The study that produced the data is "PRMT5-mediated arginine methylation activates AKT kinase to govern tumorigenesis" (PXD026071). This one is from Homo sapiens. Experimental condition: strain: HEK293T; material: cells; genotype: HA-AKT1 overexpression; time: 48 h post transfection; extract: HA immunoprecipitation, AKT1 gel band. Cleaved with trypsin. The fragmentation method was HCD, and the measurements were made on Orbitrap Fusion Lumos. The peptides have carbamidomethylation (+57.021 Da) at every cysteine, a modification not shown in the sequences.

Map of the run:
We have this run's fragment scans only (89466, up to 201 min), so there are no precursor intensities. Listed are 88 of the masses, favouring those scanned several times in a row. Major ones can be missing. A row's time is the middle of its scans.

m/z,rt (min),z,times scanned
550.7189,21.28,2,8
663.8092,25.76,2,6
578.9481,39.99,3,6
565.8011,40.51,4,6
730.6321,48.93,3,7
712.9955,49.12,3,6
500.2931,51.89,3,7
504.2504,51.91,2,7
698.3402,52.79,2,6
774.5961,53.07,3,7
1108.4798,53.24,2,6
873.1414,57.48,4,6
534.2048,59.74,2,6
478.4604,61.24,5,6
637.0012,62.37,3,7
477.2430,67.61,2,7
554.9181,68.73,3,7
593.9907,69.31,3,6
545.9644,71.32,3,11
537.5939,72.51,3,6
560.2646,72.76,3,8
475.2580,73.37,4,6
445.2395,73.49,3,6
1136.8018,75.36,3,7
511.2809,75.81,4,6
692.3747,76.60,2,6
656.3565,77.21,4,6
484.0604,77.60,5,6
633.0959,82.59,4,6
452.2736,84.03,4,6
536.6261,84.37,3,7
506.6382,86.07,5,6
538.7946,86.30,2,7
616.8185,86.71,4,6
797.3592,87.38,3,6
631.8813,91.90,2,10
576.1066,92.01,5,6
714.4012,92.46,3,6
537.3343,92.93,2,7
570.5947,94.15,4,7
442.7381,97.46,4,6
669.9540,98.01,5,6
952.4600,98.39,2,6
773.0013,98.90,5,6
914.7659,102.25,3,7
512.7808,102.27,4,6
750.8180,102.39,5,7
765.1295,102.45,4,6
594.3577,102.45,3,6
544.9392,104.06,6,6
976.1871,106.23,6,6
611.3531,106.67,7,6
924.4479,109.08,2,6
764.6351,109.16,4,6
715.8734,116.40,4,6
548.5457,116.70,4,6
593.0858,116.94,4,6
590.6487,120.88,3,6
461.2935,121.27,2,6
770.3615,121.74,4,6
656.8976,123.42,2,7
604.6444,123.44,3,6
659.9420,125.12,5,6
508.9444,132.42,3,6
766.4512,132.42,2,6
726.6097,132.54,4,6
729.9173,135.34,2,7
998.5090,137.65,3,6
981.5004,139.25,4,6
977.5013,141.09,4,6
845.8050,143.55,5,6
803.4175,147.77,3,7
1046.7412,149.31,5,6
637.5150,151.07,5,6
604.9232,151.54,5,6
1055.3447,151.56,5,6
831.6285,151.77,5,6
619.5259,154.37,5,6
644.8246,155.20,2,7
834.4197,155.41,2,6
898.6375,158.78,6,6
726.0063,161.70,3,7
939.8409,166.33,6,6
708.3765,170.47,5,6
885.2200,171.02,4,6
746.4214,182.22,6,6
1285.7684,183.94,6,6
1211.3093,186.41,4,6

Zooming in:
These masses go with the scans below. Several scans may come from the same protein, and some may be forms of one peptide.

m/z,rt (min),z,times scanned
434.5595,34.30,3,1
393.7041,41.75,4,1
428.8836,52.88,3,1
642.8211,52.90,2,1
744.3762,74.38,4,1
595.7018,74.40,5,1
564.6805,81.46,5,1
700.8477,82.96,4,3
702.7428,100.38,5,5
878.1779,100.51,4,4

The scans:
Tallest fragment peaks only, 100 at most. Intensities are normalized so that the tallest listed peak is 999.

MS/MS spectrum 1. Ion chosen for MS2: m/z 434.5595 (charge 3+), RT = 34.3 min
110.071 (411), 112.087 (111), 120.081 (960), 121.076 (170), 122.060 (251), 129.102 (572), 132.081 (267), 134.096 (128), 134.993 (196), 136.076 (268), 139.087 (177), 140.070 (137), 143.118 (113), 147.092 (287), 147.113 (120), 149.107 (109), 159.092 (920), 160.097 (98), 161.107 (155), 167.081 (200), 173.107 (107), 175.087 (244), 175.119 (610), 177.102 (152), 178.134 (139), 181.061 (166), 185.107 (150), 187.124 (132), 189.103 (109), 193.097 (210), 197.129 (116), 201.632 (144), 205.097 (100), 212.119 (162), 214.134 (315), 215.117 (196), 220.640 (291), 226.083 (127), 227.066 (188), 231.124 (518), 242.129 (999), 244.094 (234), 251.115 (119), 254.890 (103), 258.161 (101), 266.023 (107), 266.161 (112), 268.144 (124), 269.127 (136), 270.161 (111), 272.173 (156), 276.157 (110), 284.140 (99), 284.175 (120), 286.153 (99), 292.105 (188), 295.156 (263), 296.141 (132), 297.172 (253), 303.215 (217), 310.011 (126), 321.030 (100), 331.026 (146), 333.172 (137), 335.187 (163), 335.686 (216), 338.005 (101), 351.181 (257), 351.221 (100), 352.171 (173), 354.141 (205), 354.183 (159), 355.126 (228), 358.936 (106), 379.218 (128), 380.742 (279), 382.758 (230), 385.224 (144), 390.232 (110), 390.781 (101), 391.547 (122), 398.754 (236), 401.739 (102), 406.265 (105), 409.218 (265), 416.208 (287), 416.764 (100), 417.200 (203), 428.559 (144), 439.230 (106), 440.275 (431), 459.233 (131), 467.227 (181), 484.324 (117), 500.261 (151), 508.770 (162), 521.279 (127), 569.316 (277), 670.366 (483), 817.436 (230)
Identified fragments: 175.119 is y1 +R | 303.215 is y2 +K | 440.275 is y3 +H | 220.640 is y3++ | 569.316 is y4 +E | 670.366 is y5 +T | 335.686 is y5++ | 817.436 is y6 +F | 409.218 is y6++ | 244.094 is b2 +QD | 276.157 is y4-H2O++ | 521.279 is y8-NH3++ | 226.083 is b2-H2O | 227.066 is b2-NH3 | 354.141 is b3-H2O | 355.126 is b3-NH3 | 467.227 is b4-H2O | 428.559 is prec-H2O+++ | 110.071 is H immonium | 112.087 is R-NH3 immonium | 120.081 is F immonium
Candidates, best first:
* QDQLFTEHKR - 99%

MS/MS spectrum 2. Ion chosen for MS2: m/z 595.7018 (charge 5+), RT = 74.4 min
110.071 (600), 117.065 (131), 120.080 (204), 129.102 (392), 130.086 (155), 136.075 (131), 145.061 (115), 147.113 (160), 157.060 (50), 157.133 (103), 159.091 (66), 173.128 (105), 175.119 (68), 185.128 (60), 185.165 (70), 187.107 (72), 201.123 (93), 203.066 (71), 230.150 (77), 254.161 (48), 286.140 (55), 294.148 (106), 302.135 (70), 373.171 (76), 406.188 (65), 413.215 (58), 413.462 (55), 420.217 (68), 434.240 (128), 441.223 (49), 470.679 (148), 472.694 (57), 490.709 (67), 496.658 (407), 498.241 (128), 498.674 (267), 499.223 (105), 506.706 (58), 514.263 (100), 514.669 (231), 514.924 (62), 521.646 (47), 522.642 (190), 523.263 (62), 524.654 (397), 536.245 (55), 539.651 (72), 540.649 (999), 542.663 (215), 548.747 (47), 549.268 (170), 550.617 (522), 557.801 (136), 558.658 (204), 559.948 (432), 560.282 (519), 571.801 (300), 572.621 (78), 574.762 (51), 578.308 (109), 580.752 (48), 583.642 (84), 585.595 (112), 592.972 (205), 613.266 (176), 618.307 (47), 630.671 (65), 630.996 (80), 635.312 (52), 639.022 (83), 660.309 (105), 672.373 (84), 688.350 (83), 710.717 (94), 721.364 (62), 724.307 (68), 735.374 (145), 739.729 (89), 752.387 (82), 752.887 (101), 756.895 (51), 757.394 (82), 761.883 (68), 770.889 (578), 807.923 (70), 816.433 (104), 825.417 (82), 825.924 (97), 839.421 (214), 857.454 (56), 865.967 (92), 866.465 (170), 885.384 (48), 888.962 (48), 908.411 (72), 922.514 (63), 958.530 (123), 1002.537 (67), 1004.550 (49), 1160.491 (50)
Identified fragments: 147.113 is y1 +K | 294.148 is y2 +M[+15.9949] | 441.223 is y3 +F | 498.241 is y4 +G | 613.266 is y5 +D | 885.384 is y8 +GSQ | 571.801 is b9++ | 735.374 is b12++ +PTE | 770.889 is b13++ +A | 514.263 is b13+++ | 839.421 is b14++ +H | 559.948 is b14+++ | 888.962 is b15++ +V | 592.972 is b15+++ | 630.671 is b16+++ +L | 129.102 is y1-H2O | 130.086 is y1-NH3 | 230.150 is y2-CH4SO | 434.240 is y4-CH4SO | 549.268 is y5-CH4SO | 724.307 is y6-NH3 | 908.411 is y9-CH4SO | 761.883 is b13-H2O++ | 302.135 is internal TEA | 536.245 is internal PTEAH | 635.312 is internal PTEAHV | 110.071 is H immonium | 120.080 is F immonium | 560.282 is b14+++ iso1
Candidates, best first:
* RTVNKVCFHPTEAHVLLSGSQDGFM[+15.9949]K - 90%

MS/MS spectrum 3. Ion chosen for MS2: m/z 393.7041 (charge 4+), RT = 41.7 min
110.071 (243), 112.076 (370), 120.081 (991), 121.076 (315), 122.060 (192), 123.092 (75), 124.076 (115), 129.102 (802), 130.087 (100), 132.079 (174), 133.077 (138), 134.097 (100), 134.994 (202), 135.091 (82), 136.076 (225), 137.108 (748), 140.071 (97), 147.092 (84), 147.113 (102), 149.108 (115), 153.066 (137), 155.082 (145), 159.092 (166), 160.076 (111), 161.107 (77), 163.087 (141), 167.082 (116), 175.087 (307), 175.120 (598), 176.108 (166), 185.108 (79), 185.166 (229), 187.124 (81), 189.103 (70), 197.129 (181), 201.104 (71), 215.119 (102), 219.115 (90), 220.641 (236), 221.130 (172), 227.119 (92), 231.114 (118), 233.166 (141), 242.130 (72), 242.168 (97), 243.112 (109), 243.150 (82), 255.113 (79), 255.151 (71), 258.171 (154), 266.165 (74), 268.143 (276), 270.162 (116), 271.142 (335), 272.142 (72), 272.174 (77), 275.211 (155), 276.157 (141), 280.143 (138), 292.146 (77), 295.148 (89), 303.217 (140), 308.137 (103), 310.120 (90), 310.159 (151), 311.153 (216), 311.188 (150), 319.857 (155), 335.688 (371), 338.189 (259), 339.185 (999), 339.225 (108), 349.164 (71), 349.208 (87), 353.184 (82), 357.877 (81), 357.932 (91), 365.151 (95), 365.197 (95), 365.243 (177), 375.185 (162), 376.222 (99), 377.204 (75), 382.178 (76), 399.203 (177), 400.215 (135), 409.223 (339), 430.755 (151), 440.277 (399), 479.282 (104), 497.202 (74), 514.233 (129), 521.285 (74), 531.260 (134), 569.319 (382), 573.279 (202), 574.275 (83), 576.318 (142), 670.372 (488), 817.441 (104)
Compared with scan 1, the neutral mass is about 270.13 Da heavier. Shared peaks include that scan's y2, y3, y3++, y4, y5, y5++, y6 and y6++. Moved by the same mass: scan 1's b2 to 514.233 (b4 here).
Identified fragments: 175.120 is y1 +R | 303.217 is y2 +K | 440.277 is y3 +H | 220.641 is y3++ | 569.319 is y4 +E | 670.372 is y5 +T | 335.688 is y5++ | 817.441 is y6 +F | 409.223 is y6++ | 271.142 is b2 +[+27.9949]-NK | 136.076 is b2++ | 399.203 is b3 +Q | 514.233 is b4 +D | 276.157 is y4-H2O++ | 400.215 is y6-H2O++ | 521.285 is y8-NH3++ | 382.178 is b3-NH3 | 497.202 is b4-NH3 | 243.150 is a2 | 110.071 is H immonium | 120.081 is F immonium
Candidates, best first:
* [+27.9949]-NKQDQLFTEHKR - 75%
* NK[+27.9949]QDQLFTEHKR - 10%

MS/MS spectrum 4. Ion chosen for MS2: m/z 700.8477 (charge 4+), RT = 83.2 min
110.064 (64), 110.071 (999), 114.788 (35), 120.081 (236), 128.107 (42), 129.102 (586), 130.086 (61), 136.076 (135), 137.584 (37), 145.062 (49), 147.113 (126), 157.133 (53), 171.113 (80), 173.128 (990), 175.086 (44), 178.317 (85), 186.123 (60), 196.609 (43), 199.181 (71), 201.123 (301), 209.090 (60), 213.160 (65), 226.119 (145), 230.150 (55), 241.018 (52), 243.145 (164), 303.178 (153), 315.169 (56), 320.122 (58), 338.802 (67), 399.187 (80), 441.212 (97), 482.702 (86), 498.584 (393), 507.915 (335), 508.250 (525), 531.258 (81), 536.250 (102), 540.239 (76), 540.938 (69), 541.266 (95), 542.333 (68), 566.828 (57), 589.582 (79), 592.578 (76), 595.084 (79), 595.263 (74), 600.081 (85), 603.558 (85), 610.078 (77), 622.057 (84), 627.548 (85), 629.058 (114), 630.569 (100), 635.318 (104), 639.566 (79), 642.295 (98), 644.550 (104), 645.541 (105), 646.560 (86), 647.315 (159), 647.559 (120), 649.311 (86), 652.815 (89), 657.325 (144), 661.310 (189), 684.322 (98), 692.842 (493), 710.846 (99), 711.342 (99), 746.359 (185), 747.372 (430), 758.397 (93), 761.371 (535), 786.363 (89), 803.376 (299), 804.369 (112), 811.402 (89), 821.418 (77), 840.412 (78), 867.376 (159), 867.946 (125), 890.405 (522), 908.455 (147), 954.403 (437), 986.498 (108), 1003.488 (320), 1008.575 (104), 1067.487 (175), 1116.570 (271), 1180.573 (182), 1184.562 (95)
Identified fragments: 147.113 is y1 +K | 441.212 is y3 +FM[+15.9949] | 595.263 is y5 +D[-18.0106]G | 867.376 is y8 +GSQ | 954.403 is y9 +S | 1067.487 is y10 +L | 1180.573 is y11 +L | 201.123 is b2 +TV | 315.169 is b3 +N | 542.333 is b5 +KV | 986.498 is b8 +CFH | 657.325 is b11++ +PTE | 692.842 is b12++ +A | 761.371 is b13++ +H | 507.915 is b13+++ | 540.938 is b14+++ +V | 129.102 is y1-H2O | 130.086 is y1-NH3 | 230.150 is y2-CH4SO | 531.258 is y5-CH4SO | 803.376 is y8-CH4SO | 890.405 is y9-CH4SO | 1003.488 is y10-CH4SO | 1116.570 is y11-CH4SO | 684.322 is b12-NH3++ | 173.128 is a2 | 399.187 is internal PTEA | 536.250 is internal PTEAH | 635.318 is internal PTEAHV | 110.071 is H immonium | 120.081 is F immonium | 508.250 is b13+++ iso1
Candidates, best first:
* TVNKVCFHPTEAHVLLSGSQD[-18.0106]GFM[+15.9949]K - 80%
* TVNKVCFHPTEAHVLLSGS[-18.0106]QDGFM[+15.9949]K - 5%

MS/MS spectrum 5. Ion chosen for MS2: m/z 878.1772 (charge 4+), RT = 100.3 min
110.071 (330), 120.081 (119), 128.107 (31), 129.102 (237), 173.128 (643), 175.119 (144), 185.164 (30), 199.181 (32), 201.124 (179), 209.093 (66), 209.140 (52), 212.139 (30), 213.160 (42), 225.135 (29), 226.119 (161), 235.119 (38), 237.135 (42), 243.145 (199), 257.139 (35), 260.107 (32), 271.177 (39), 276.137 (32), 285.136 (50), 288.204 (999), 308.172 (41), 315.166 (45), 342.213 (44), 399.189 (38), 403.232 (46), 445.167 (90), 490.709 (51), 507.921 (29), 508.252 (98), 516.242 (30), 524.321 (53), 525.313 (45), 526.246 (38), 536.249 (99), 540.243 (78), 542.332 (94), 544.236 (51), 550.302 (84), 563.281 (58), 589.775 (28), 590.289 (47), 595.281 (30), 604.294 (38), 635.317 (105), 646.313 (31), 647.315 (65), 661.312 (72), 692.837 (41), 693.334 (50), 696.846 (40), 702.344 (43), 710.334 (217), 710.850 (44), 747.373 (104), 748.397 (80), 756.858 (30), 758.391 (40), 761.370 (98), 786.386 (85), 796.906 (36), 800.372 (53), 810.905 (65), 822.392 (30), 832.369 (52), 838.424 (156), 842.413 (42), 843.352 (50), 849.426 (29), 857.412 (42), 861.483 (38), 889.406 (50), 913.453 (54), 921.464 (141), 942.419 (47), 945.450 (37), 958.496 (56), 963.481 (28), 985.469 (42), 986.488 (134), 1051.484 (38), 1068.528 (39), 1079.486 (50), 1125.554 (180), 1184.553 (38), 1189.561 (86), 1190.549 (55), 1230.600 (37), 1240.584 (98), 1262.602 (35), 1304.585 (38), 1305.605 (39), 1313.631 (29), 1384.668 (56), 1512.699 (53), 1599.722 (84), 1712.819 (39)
Identified fragments: 175.119 is y1 +R | 288.204 is y2 +L | 403.232 is y3 +D | 550.302 is y4 +F | 710.334 is y5 +C | 838.424 is y6 +K | 985.469 is y7 +M[+15.9949] | 1189.561 is y9 +GF | 595.281 is y9++ | 1304.585 is y10 +D | 832.369 is y14++ | 945.450 is y16++ +LL | 1262.602 is y22++ | 201.124 is b2 +TV | 315.166 is b3 +N | 542.332 is b5 +KV | 849.426 is b7 +CF | 986.488 is b8 +H | 1313.631 is b11 +PTE | 1384.668 is b12 +A | 692.837 is b12++ | 761.370 is b13++ +H | 507.921 is b13+++ | 810.905 is b14++ +V | 842.413 is b23+++ | 271.177 is y2-NH3 | 921.464 is y7-CH4SO | 1068.528 is y8-CH4SO | 1125.554 is y9-CH4SO | 563.281 is y9-CH4SO++ | 1240.584 is y10-CH4SO | 1512.699 is y13-CH4SO | 1599.722 is y14-CH4SO | 800.372 is y14-CH4SO++ | 1712.819 is y15-CH4SO | 913.453 is y16-CH4SO++ | 1230.600 is y22-CH4SO++ | 524.321 is b5-H2O | 525.313 is b5-NH3 | 958.496 is b17-H2O++ | 173.128 is a2 | 185.164 is internal VL-CO | 209.140 is internal HV-CO | 213.160 is internal VL | 235.119 is internal HP | 237.135 is internal HV | 243.145 is internal NK | 257.139 is internal FH-CO | 260.107 is internal VC | 276.137 is internal M[+15.9949]K | 285.136 is internal FH | 308.172 is internal AHV | 342.213 is internal VNK | 399.189 is internal PTEA | 445.167 is internal CFH | 536.249 is internal PTEAH | 544.236 is internal VCFH | 635.317 is internal PTEAHV | 110.071 is H immonium | 120.081 is F immonium | 693.334 is b12++ iso1
Candidates, best first:
* TVNKVCFHPTEAHVLLSGSQDGFM[+15.9949]KCFDLR - 99%

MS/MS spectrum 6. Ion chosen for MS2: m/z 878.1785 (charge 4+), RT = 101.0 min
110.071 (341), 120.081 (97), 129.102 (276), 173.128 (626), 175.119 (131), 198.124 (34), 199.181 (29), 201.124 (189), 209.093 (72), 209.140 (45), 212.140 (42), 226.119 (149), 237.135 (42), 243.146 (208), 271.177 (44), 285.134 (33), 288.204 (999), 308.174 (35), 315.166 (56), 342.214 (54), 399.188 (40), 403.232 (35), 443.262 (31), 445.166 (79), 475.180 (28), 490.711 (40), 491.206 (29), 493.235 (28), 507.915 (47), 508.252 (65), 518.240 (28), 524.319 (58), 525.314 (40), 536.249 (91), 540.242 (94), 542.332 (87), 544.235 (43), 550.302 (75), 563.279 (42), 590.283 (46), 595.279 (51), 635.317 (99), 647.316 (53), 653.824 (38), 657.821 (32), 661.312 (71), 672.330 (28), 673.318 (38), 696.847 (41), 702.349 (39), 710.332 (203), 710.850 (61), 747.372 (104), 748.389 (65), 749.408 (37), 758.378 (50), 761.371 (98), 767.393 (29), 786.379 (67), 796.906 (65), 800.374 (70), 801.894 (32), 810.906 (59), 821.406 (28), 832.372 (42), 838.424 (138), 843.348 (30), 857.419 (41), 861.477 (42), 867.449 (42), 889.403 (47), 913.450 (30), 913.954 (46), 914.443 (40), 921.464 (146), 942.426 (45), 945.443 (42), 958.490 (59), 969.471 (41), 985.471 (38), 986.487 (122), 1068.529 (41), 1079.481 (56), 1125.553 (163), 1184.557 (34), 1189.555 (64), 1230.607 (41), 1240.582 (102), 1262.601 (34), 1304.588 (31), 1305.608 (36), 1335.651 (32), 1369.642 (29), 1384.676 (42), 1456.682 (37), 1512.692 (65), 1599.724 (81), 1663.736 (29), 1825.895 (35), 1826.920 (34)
Same precursor as scan 5. The peaks in common include that scan's y6, y7, y9, y9++, y10, y14++, y16++ and y22++.
Identified fragments: 175.119 is y1 +R | 288.204 is y2 +L | 403.232 is y3 +D | 550.302 is y4 +F | 710.332 is y5 +C | 838.424 is y6 +K | 985.471 is y7 +M[+15.9949] | 493.235 is y7++ | 1189.555 is y9 +GF | 595.279 is y9++ | 1304.588 is y10 +D | 1663.736 is y14 | 832.372 is y14++ | 945.443 is y16++ +LL | 1262.601 is y22++ | 201.124 is b2 +TV | 315.166 is b3 +N | 443.262 is b4 +K | 542.332 is b5 +V | 986.487 is b8 +CFH | 1384.676 is b12 | 761.371 is b13++ +H | 507.915 is b13+++ | 810.906 is b14++ +V | 867.449 is b15++ +L | 271.177 is y2-NH3 | 821.406 is y6-NH3 | 921.464 is y7-CH4SO | 1068.529 is y8-CH4SO | 1125.553 is y9-CH4SO | 563.279 is y9-CH4SO++ | 1240.582 is y10-CH4SO | 1512.692 is y13-CH4SO | 1599.724 is y14-CH4SO | 1825.895 is y16-CH4SO | 913.450 is y16-CH4SO++ | 1230.607 is y22-CH4SO++ | 524.319 is b5-H2O | 969.471 is b8-NH3 | 801.894 is b14-H2O++ | 958.490 is b17-H2O++ | 173.128 is a2 | 209.140 is internal HV-CO | 237.135 is internal HV | 243.146 is internal NK | 285.134 is internal FH | 308.174 is internal AHV | 342.214 is internal VNK | 399.188 is internal PTEA | 445.166 is internal CFH | 536.249 is internal PTEAH | 544.235 is internal VCFH | 635.317 is internal PTEAHV | 110.071 is H immonium | 120.081 is F immonium | 508.252 is b13+++ iso1 | 913.954 is y16-CH4SO++ iso1
Candidates, best first:
* TVNKVCFHPTEAHVLLSGSQDGFM[+15.9949]KCFDLR - 99%

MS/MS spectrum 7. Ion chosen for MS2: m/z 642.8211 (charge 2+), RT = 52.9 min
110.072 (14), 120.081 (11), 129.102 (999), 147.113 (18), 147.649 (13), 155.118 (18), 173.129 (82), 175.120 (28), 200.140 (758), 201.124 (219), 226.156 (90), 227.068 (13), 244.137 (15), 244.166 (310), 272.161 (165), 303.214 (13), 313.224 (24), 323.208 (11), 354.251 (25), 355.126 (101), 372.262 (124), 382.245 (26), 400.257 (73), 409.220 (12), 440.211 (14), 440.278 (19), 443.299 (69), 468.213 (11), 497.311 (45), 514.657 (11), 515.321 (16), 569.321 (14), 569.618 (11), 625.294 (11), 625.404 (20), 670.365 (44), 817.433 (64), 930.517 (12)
Against scan 1, this peptide measures about 17.03 Da lighter. Shared peaks include scan 1's y1, y2, y3, y4, y5, y6 and y6++. Moved by the same mass: that scan's b2 to 227.068.
Identified fragments: 175.120 is y1 +R | 303.214 is y2 +K | 440.278 is y3 +H | 569.321 is y4 +E | 670.365 is y5 +T | 817.433 is y6 +F | 409.220 is y6++ | 930.517 is y7 +L | 227.068 is b2 +[-17.0265]-QD | 355.126 is b3 +Q | 468.213 is b4 +L | 110.072 is H immonium | 120.081 is F immonium
Candidates, best first:
* [-17.0265]-QDQLFTEHKR - 90%

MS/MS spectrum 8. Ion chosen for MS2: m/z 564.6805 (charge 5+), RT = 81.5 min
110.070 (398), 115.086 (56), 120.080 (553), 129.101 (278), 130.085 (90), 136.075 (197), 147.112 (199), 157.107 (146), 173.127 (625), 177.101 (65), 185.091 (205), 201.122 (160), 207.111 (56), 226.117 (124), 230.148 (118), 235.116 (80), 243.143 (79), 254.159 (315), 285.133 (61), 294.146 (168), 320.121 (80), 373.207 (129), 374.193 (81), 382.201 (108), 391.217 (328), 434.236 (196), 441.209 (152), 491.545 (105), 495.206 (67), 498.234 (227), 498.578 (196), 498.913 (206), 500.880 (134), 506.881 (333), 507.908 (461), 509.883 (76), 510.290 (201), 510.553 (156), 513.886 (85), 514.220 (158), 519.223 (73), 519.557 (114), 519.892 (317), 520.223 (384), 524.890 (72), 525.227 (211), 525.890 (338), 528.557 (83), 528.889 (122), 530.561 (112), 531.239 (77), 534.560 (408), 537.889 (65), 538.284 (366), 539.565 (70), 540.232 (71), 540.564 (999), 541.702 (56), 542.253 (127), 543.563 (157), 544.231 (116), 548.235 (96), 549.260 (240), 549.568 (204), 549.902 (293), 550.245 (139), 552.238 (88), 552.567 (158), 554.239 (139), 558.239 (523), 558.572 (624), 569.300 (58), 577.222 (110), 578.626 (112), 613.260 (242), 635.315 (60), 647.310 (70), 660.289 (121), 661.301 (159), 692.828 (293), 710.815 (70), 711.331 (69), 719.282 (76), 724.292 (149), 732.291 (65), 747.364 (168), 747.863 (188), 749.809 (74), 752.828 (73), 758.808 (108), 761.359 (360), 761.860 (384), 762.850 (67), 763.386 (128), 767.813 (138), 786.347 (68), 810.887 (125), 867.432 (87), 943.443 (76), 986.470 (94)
Identified fragments: 147.112 is y1 +K | 294.146 is y2 +M[+15.9949] | 441.209 is y3 +F | 498.234 is y4 +G | 613.260 is y5 +D | 201.122 is b2 +TV | 986.470 is b8 | 692.828 is b12++ | 761.359 is b13++ +H | 507.908 is b13+++ | 810.887 is b14++ +V | 867.432 is b15++ +L | 578.626 is b15+++ | 129.101 is y1-H2O | 130.085 is y1-NH3 | 230.148 is y2-CH4SO | 434.236 is y4-CH4SO | 549.260 is y5-CH4SO | 724.292 is y6-NH3 | 173.127 is a2 | 320.121 is internal DGF | 544.231 is internal VCFH | 110.070 is H immonium | 120.080 is F immonium | 761.860 is b13++ iso1
Candidates, best first:
* TVNKVCFHPTEAHVLLSGSQDGFM[+15.9949]K with an M+1 precursor - 85%

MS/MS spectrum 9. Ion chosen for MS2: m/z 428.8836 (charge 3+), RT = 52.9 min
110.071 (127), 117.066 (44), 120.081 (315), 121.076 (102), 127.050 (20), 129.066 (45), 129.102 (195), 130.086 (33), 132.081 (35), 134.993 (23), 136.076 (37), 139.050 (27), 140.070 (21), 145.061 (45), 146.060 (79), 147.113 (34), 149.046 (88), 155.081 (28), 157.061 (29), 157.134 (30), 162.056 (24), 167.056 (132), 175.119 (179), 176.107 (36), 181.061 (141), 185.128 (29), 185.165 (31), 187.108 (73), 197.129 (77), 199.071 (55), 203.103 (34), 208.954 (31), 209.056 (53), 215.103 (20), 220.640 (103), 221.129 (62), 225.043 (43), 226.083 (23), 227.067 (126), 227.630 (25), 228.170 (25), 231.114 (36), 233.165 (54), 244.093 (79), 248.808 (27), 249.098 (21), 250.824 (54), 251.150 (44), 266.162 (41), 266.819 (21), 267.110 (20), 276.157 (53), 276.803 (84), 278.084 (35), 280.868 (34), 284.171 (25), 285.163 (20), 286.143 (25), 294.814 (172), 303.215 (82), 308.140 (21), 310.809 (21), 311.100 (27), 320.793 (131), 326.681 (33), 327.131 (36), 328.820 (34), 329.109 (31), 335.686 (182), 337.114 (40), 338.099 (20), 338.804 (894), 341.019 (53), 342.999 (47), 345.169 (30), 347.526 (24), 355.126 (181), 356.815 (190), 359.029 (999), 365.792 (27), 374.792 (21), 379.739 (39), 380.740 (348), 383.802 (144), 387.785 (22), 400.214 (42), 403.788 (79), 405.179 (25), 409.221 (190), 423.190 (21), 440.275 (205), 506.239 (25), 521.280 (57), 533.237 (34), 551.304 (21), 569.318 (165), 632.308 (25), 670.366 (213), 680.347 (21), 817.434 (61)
Same neutral mass as scan 7, at another charge and at about the same time. Recurring here: that scan's b3, y1, y2, y3, y4, y5, y6 and y6++.
Identified fragments: 175.119 is y1 +R | 303.215 is y2 +K | 440.275 is y3 +H | 220.640 is y3++ | 569.318 is y4 +E | 285.163 is y4++ | 670.366 is y5 +T | 335.686 is y5++ | 817.434 is y6 +F | 409.221 is y6++ | 227.067 is b2 +[-17.0265]-QD | 355.126 is b3 +Q | 551.304 is y4-H2O | 276.157 is y4-H2O++ | 326.681 is y5-H2O++ | 400.214 is y6-H2O++ | 521.280 is y8-NH3++ | 209.056 is b2-H2O | 337.114 is b3-H2O | 338.099 is b3-NH3 | 199.071 is a2 | 327.131 is a3 | 110.071 is H immonium | 120.081 is F immonium
Candidates, best first:
* [-17.0265]-QDQLFTEHKR - 99%

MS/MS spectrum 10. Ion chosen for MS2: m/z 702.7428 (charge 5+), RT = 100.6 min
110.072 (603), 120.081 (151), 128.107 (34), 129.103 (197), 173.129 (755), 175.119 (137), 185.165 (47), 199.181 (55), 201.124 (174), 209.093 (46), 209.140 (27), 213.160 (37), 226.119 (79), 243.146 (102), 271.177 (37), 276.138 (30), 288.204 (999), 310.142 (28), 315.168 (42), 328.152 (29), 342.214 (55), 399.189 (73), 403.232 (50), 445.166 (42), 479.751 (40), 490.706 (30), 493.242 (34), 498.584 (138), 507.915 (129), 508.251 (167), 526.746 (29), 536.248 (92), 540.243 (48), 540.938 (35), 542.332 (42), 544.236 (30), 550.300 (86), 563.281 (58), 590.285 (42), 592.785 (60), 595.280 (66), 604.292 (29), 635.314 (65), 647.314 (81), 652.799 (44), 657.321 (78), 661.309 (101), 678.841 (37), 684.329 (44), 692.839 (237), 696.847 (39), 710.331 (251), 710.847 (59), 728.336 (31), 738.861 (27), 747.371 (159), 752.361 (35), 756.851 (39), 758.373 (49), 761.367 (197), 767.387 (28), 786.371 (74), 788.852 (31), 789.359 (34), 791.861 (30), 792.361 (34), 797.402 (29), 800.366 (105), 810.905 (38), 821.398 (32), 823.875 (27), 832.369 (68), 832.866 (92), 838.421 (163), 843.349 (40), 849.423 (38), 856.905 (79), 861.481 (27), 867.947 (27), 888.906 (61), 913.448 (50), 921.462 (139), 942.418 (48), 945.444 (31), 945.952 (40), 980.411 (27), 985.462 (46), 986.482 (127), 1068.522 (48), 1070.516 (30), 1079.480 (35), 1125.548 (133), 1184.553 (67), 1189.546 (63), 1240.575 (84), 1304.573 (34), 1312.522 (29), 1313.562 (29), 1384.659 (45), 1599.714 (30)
Same neutral mass as scan 5, at another charge and at about the same time. Recurring here: scan 5's y5, y6, y7, y9, y9++, y10, y14++ and y16++.
Identified fragments: 175.119 is y1 +R | 288.204 is y2 +L | 403.232 is y3 +D | 550.300 is y4 +F | 710.331 is y5 +C | 838.421 is y6 +K | 985.462 is y7 +M[+15.9949] | 1189.546 is y9 +GF | 595.280 is y9++ | 1304.573 is y10 +D | 652.799 is y10++ | 788.852 is y13++ +GSQ | 832.369 is y14++ +S | 888.906 is y15++ +L | 945.444 is y16++ +L | 201.124 is b2 +TV | 315.168 is b3 +N | 542.332 is b5 +KV | 849.423 is b7 +CF | 986.482 is b8 +H | 657.321 is b11++ +PTE | 1384.659 is b12 +A | 692.839 is b12++ | 761.367 is b13++ +H | 507.915 is b13+++ | 810.905 is b14++ +V | 540.938 is b14+++ | 271.177 is y2-NH3 | 821.398 is y6-NH3 | 921.462 is y7-CH4SO | 1125.548 is y9-CH4SO | 563.281 is y9-CH4SO++ | 1240.575 is y10-CH4SO | 756.851 is y13-CH4SO++ | 800.366 is y14-CH4SO++ | 856.905 is y15-CH4SO++ | 913.448 is y16-CH4SO++ | 684.329 is b12-NH3++ | 752.361 is b13-H2O++ | 173.129 is a2 | 185.165 is internal VL-CO | 213.160 is internal VL | 243.146 is internal NK | 276.138 is internal M[+15.9949]K | 310.142 is internal PTE-H2O | 328.152 is internal PTE | 342.214 is internal VNK | 399.189 is internal PTEA | 445.166 is internal CFH | 536.248 is internal PTEAH | 544.236 is internal VCFH | 635.314 is internal PTEAHV | 110.072 is H immonium | 120.081 is F immonium | 508.251 is b13+++ iso1 | 789.359 is y13++ iso1 | 832.866 is y14++ iso1 | 945.952 is y16++ iso1
Candidates, best first:
* TVNKVCFHPTEAHVLLSGSQDGFM[+15.9949]KCFDLR - 99%

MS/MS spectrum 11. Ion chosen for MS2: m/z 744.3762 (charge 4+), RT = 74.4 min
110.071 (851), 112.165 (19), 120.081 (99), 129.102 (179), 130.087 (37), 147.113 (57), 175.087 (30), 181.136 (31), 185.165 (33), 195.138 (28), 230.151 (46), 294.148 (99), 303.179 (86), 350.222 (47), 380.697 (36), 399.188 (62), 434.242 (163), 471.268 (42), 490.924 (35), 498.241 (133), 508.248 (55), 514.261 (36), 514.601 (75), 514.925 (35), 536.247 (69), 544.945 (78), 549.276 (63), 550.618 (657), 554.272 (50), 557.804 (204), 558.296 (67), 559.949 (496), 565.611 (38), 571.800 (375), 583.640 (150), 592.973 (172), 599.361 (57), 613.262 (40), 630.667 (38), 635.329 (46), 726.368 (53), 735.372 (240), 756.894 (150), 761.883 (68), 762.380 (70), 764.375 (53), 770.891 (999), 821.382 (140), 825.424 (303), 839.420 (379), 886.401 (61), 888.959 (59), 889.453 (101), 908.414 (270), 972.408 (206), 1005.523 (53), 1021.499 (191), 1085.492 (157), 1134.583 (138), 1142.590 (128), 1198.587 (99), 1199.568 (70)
Same neutral mass as scan 2, at another charge and at about the same time. Recurring here: that scan's b14+++, b15++, b15+++, b16+++, y1, y2, y4 and y5.
Identified fragments: 147.113 is y1 +K | 294.148 is y2 +M[+15.9949] | 498.241 is y4 +GF | 613.262 is y5 +D | 972.408 is y9 | 1085.492 is y10 +L | 1198.587 is y11 +L | 471.268 is b4 | 599.361 is b5 +K | 1005.523 is b8 +VCF | 1142.590 is b9 +H | 571.800 is b9++ | 735.372 is b12++ +PTE | 770.891 is b13++ +A | 514.261 is b13+++ | 839.420 is b14++ +H | 559.949 is b14+++ | 888.959 is b15++ +V | 592.973 is b15+++ | 630.667 is b16+++ +L | 129.102 is y1-H2O | 130.087 is y1-NH3 | 230.151 is y2-CH4SO | 434.242 is y4-CH4SO | 821.382 is y8-CH4SO | 908.414 is y9-CH4SO | 1021.499 is y10-CH4SO | 1134.583 is y11-CH4SO | 726.368 is b12-H2O++ | 761.883 is b13-H2O++ | 762.380 is b13-NH3++ | 350.222 is internal HVL | 399.188 is internal PTEA | 536.247 is internal PTEAH | 110.071 is H immonium | 120.081 is F immonium | 889.453 is b15++ iso1
Candidates, best first:
* RTVNKVCFHPTEAHVLLSGSQDGFM[+15.9949]K - 99%

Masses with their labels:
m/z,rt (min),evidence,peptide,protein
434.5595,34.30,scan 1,QDQLFTEHKR,WDR24
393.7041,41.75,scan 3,[+27.9949]-NKQDQLFTEHKR (site uncertain),WDR24
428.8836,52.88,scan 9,[-17.0265]-QDQLFTEHKR,WDR24
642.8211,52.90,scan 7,[-17.0265]-QDQLFTEHKR,WDR24
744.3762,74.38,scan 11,RTVNKVCFHPTEAHVLLSGSQDGFM[+15.9949]K,WDR24
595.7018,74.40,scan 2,RTVNKVCFHPTEAHVLLSGSQDGFM[+15.9949]K,WDR24
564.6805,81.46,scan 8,TVNKVCFHPTEAHVLLSGSQDGFM[+15.9949]K with an M+1 precursor,WDR24
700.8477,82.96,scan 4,TVNKVCFHPTEAHVLLSGSQD[-18.0106]GFM[+15.9949]K (site uncertain),WDR24
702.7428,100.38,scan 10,TVNKVCFHPTEAHVLLSGSQDGFM[+15.9949]KCFDLR,WDR24
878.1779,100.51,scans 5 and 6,TVNKVCFHPTEAHVLLSGSQDGFM[+15.9949]KCFDLR,WDR24

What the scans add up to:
- Scans 1, 2, 3, 4, 5, 6, 7, 8, 9, 10 and 11: 5 peptides of GATOR2 complex protein WDR24 (WDR24, Q96S15). These scans cover residues 110-151 of its 790 residues.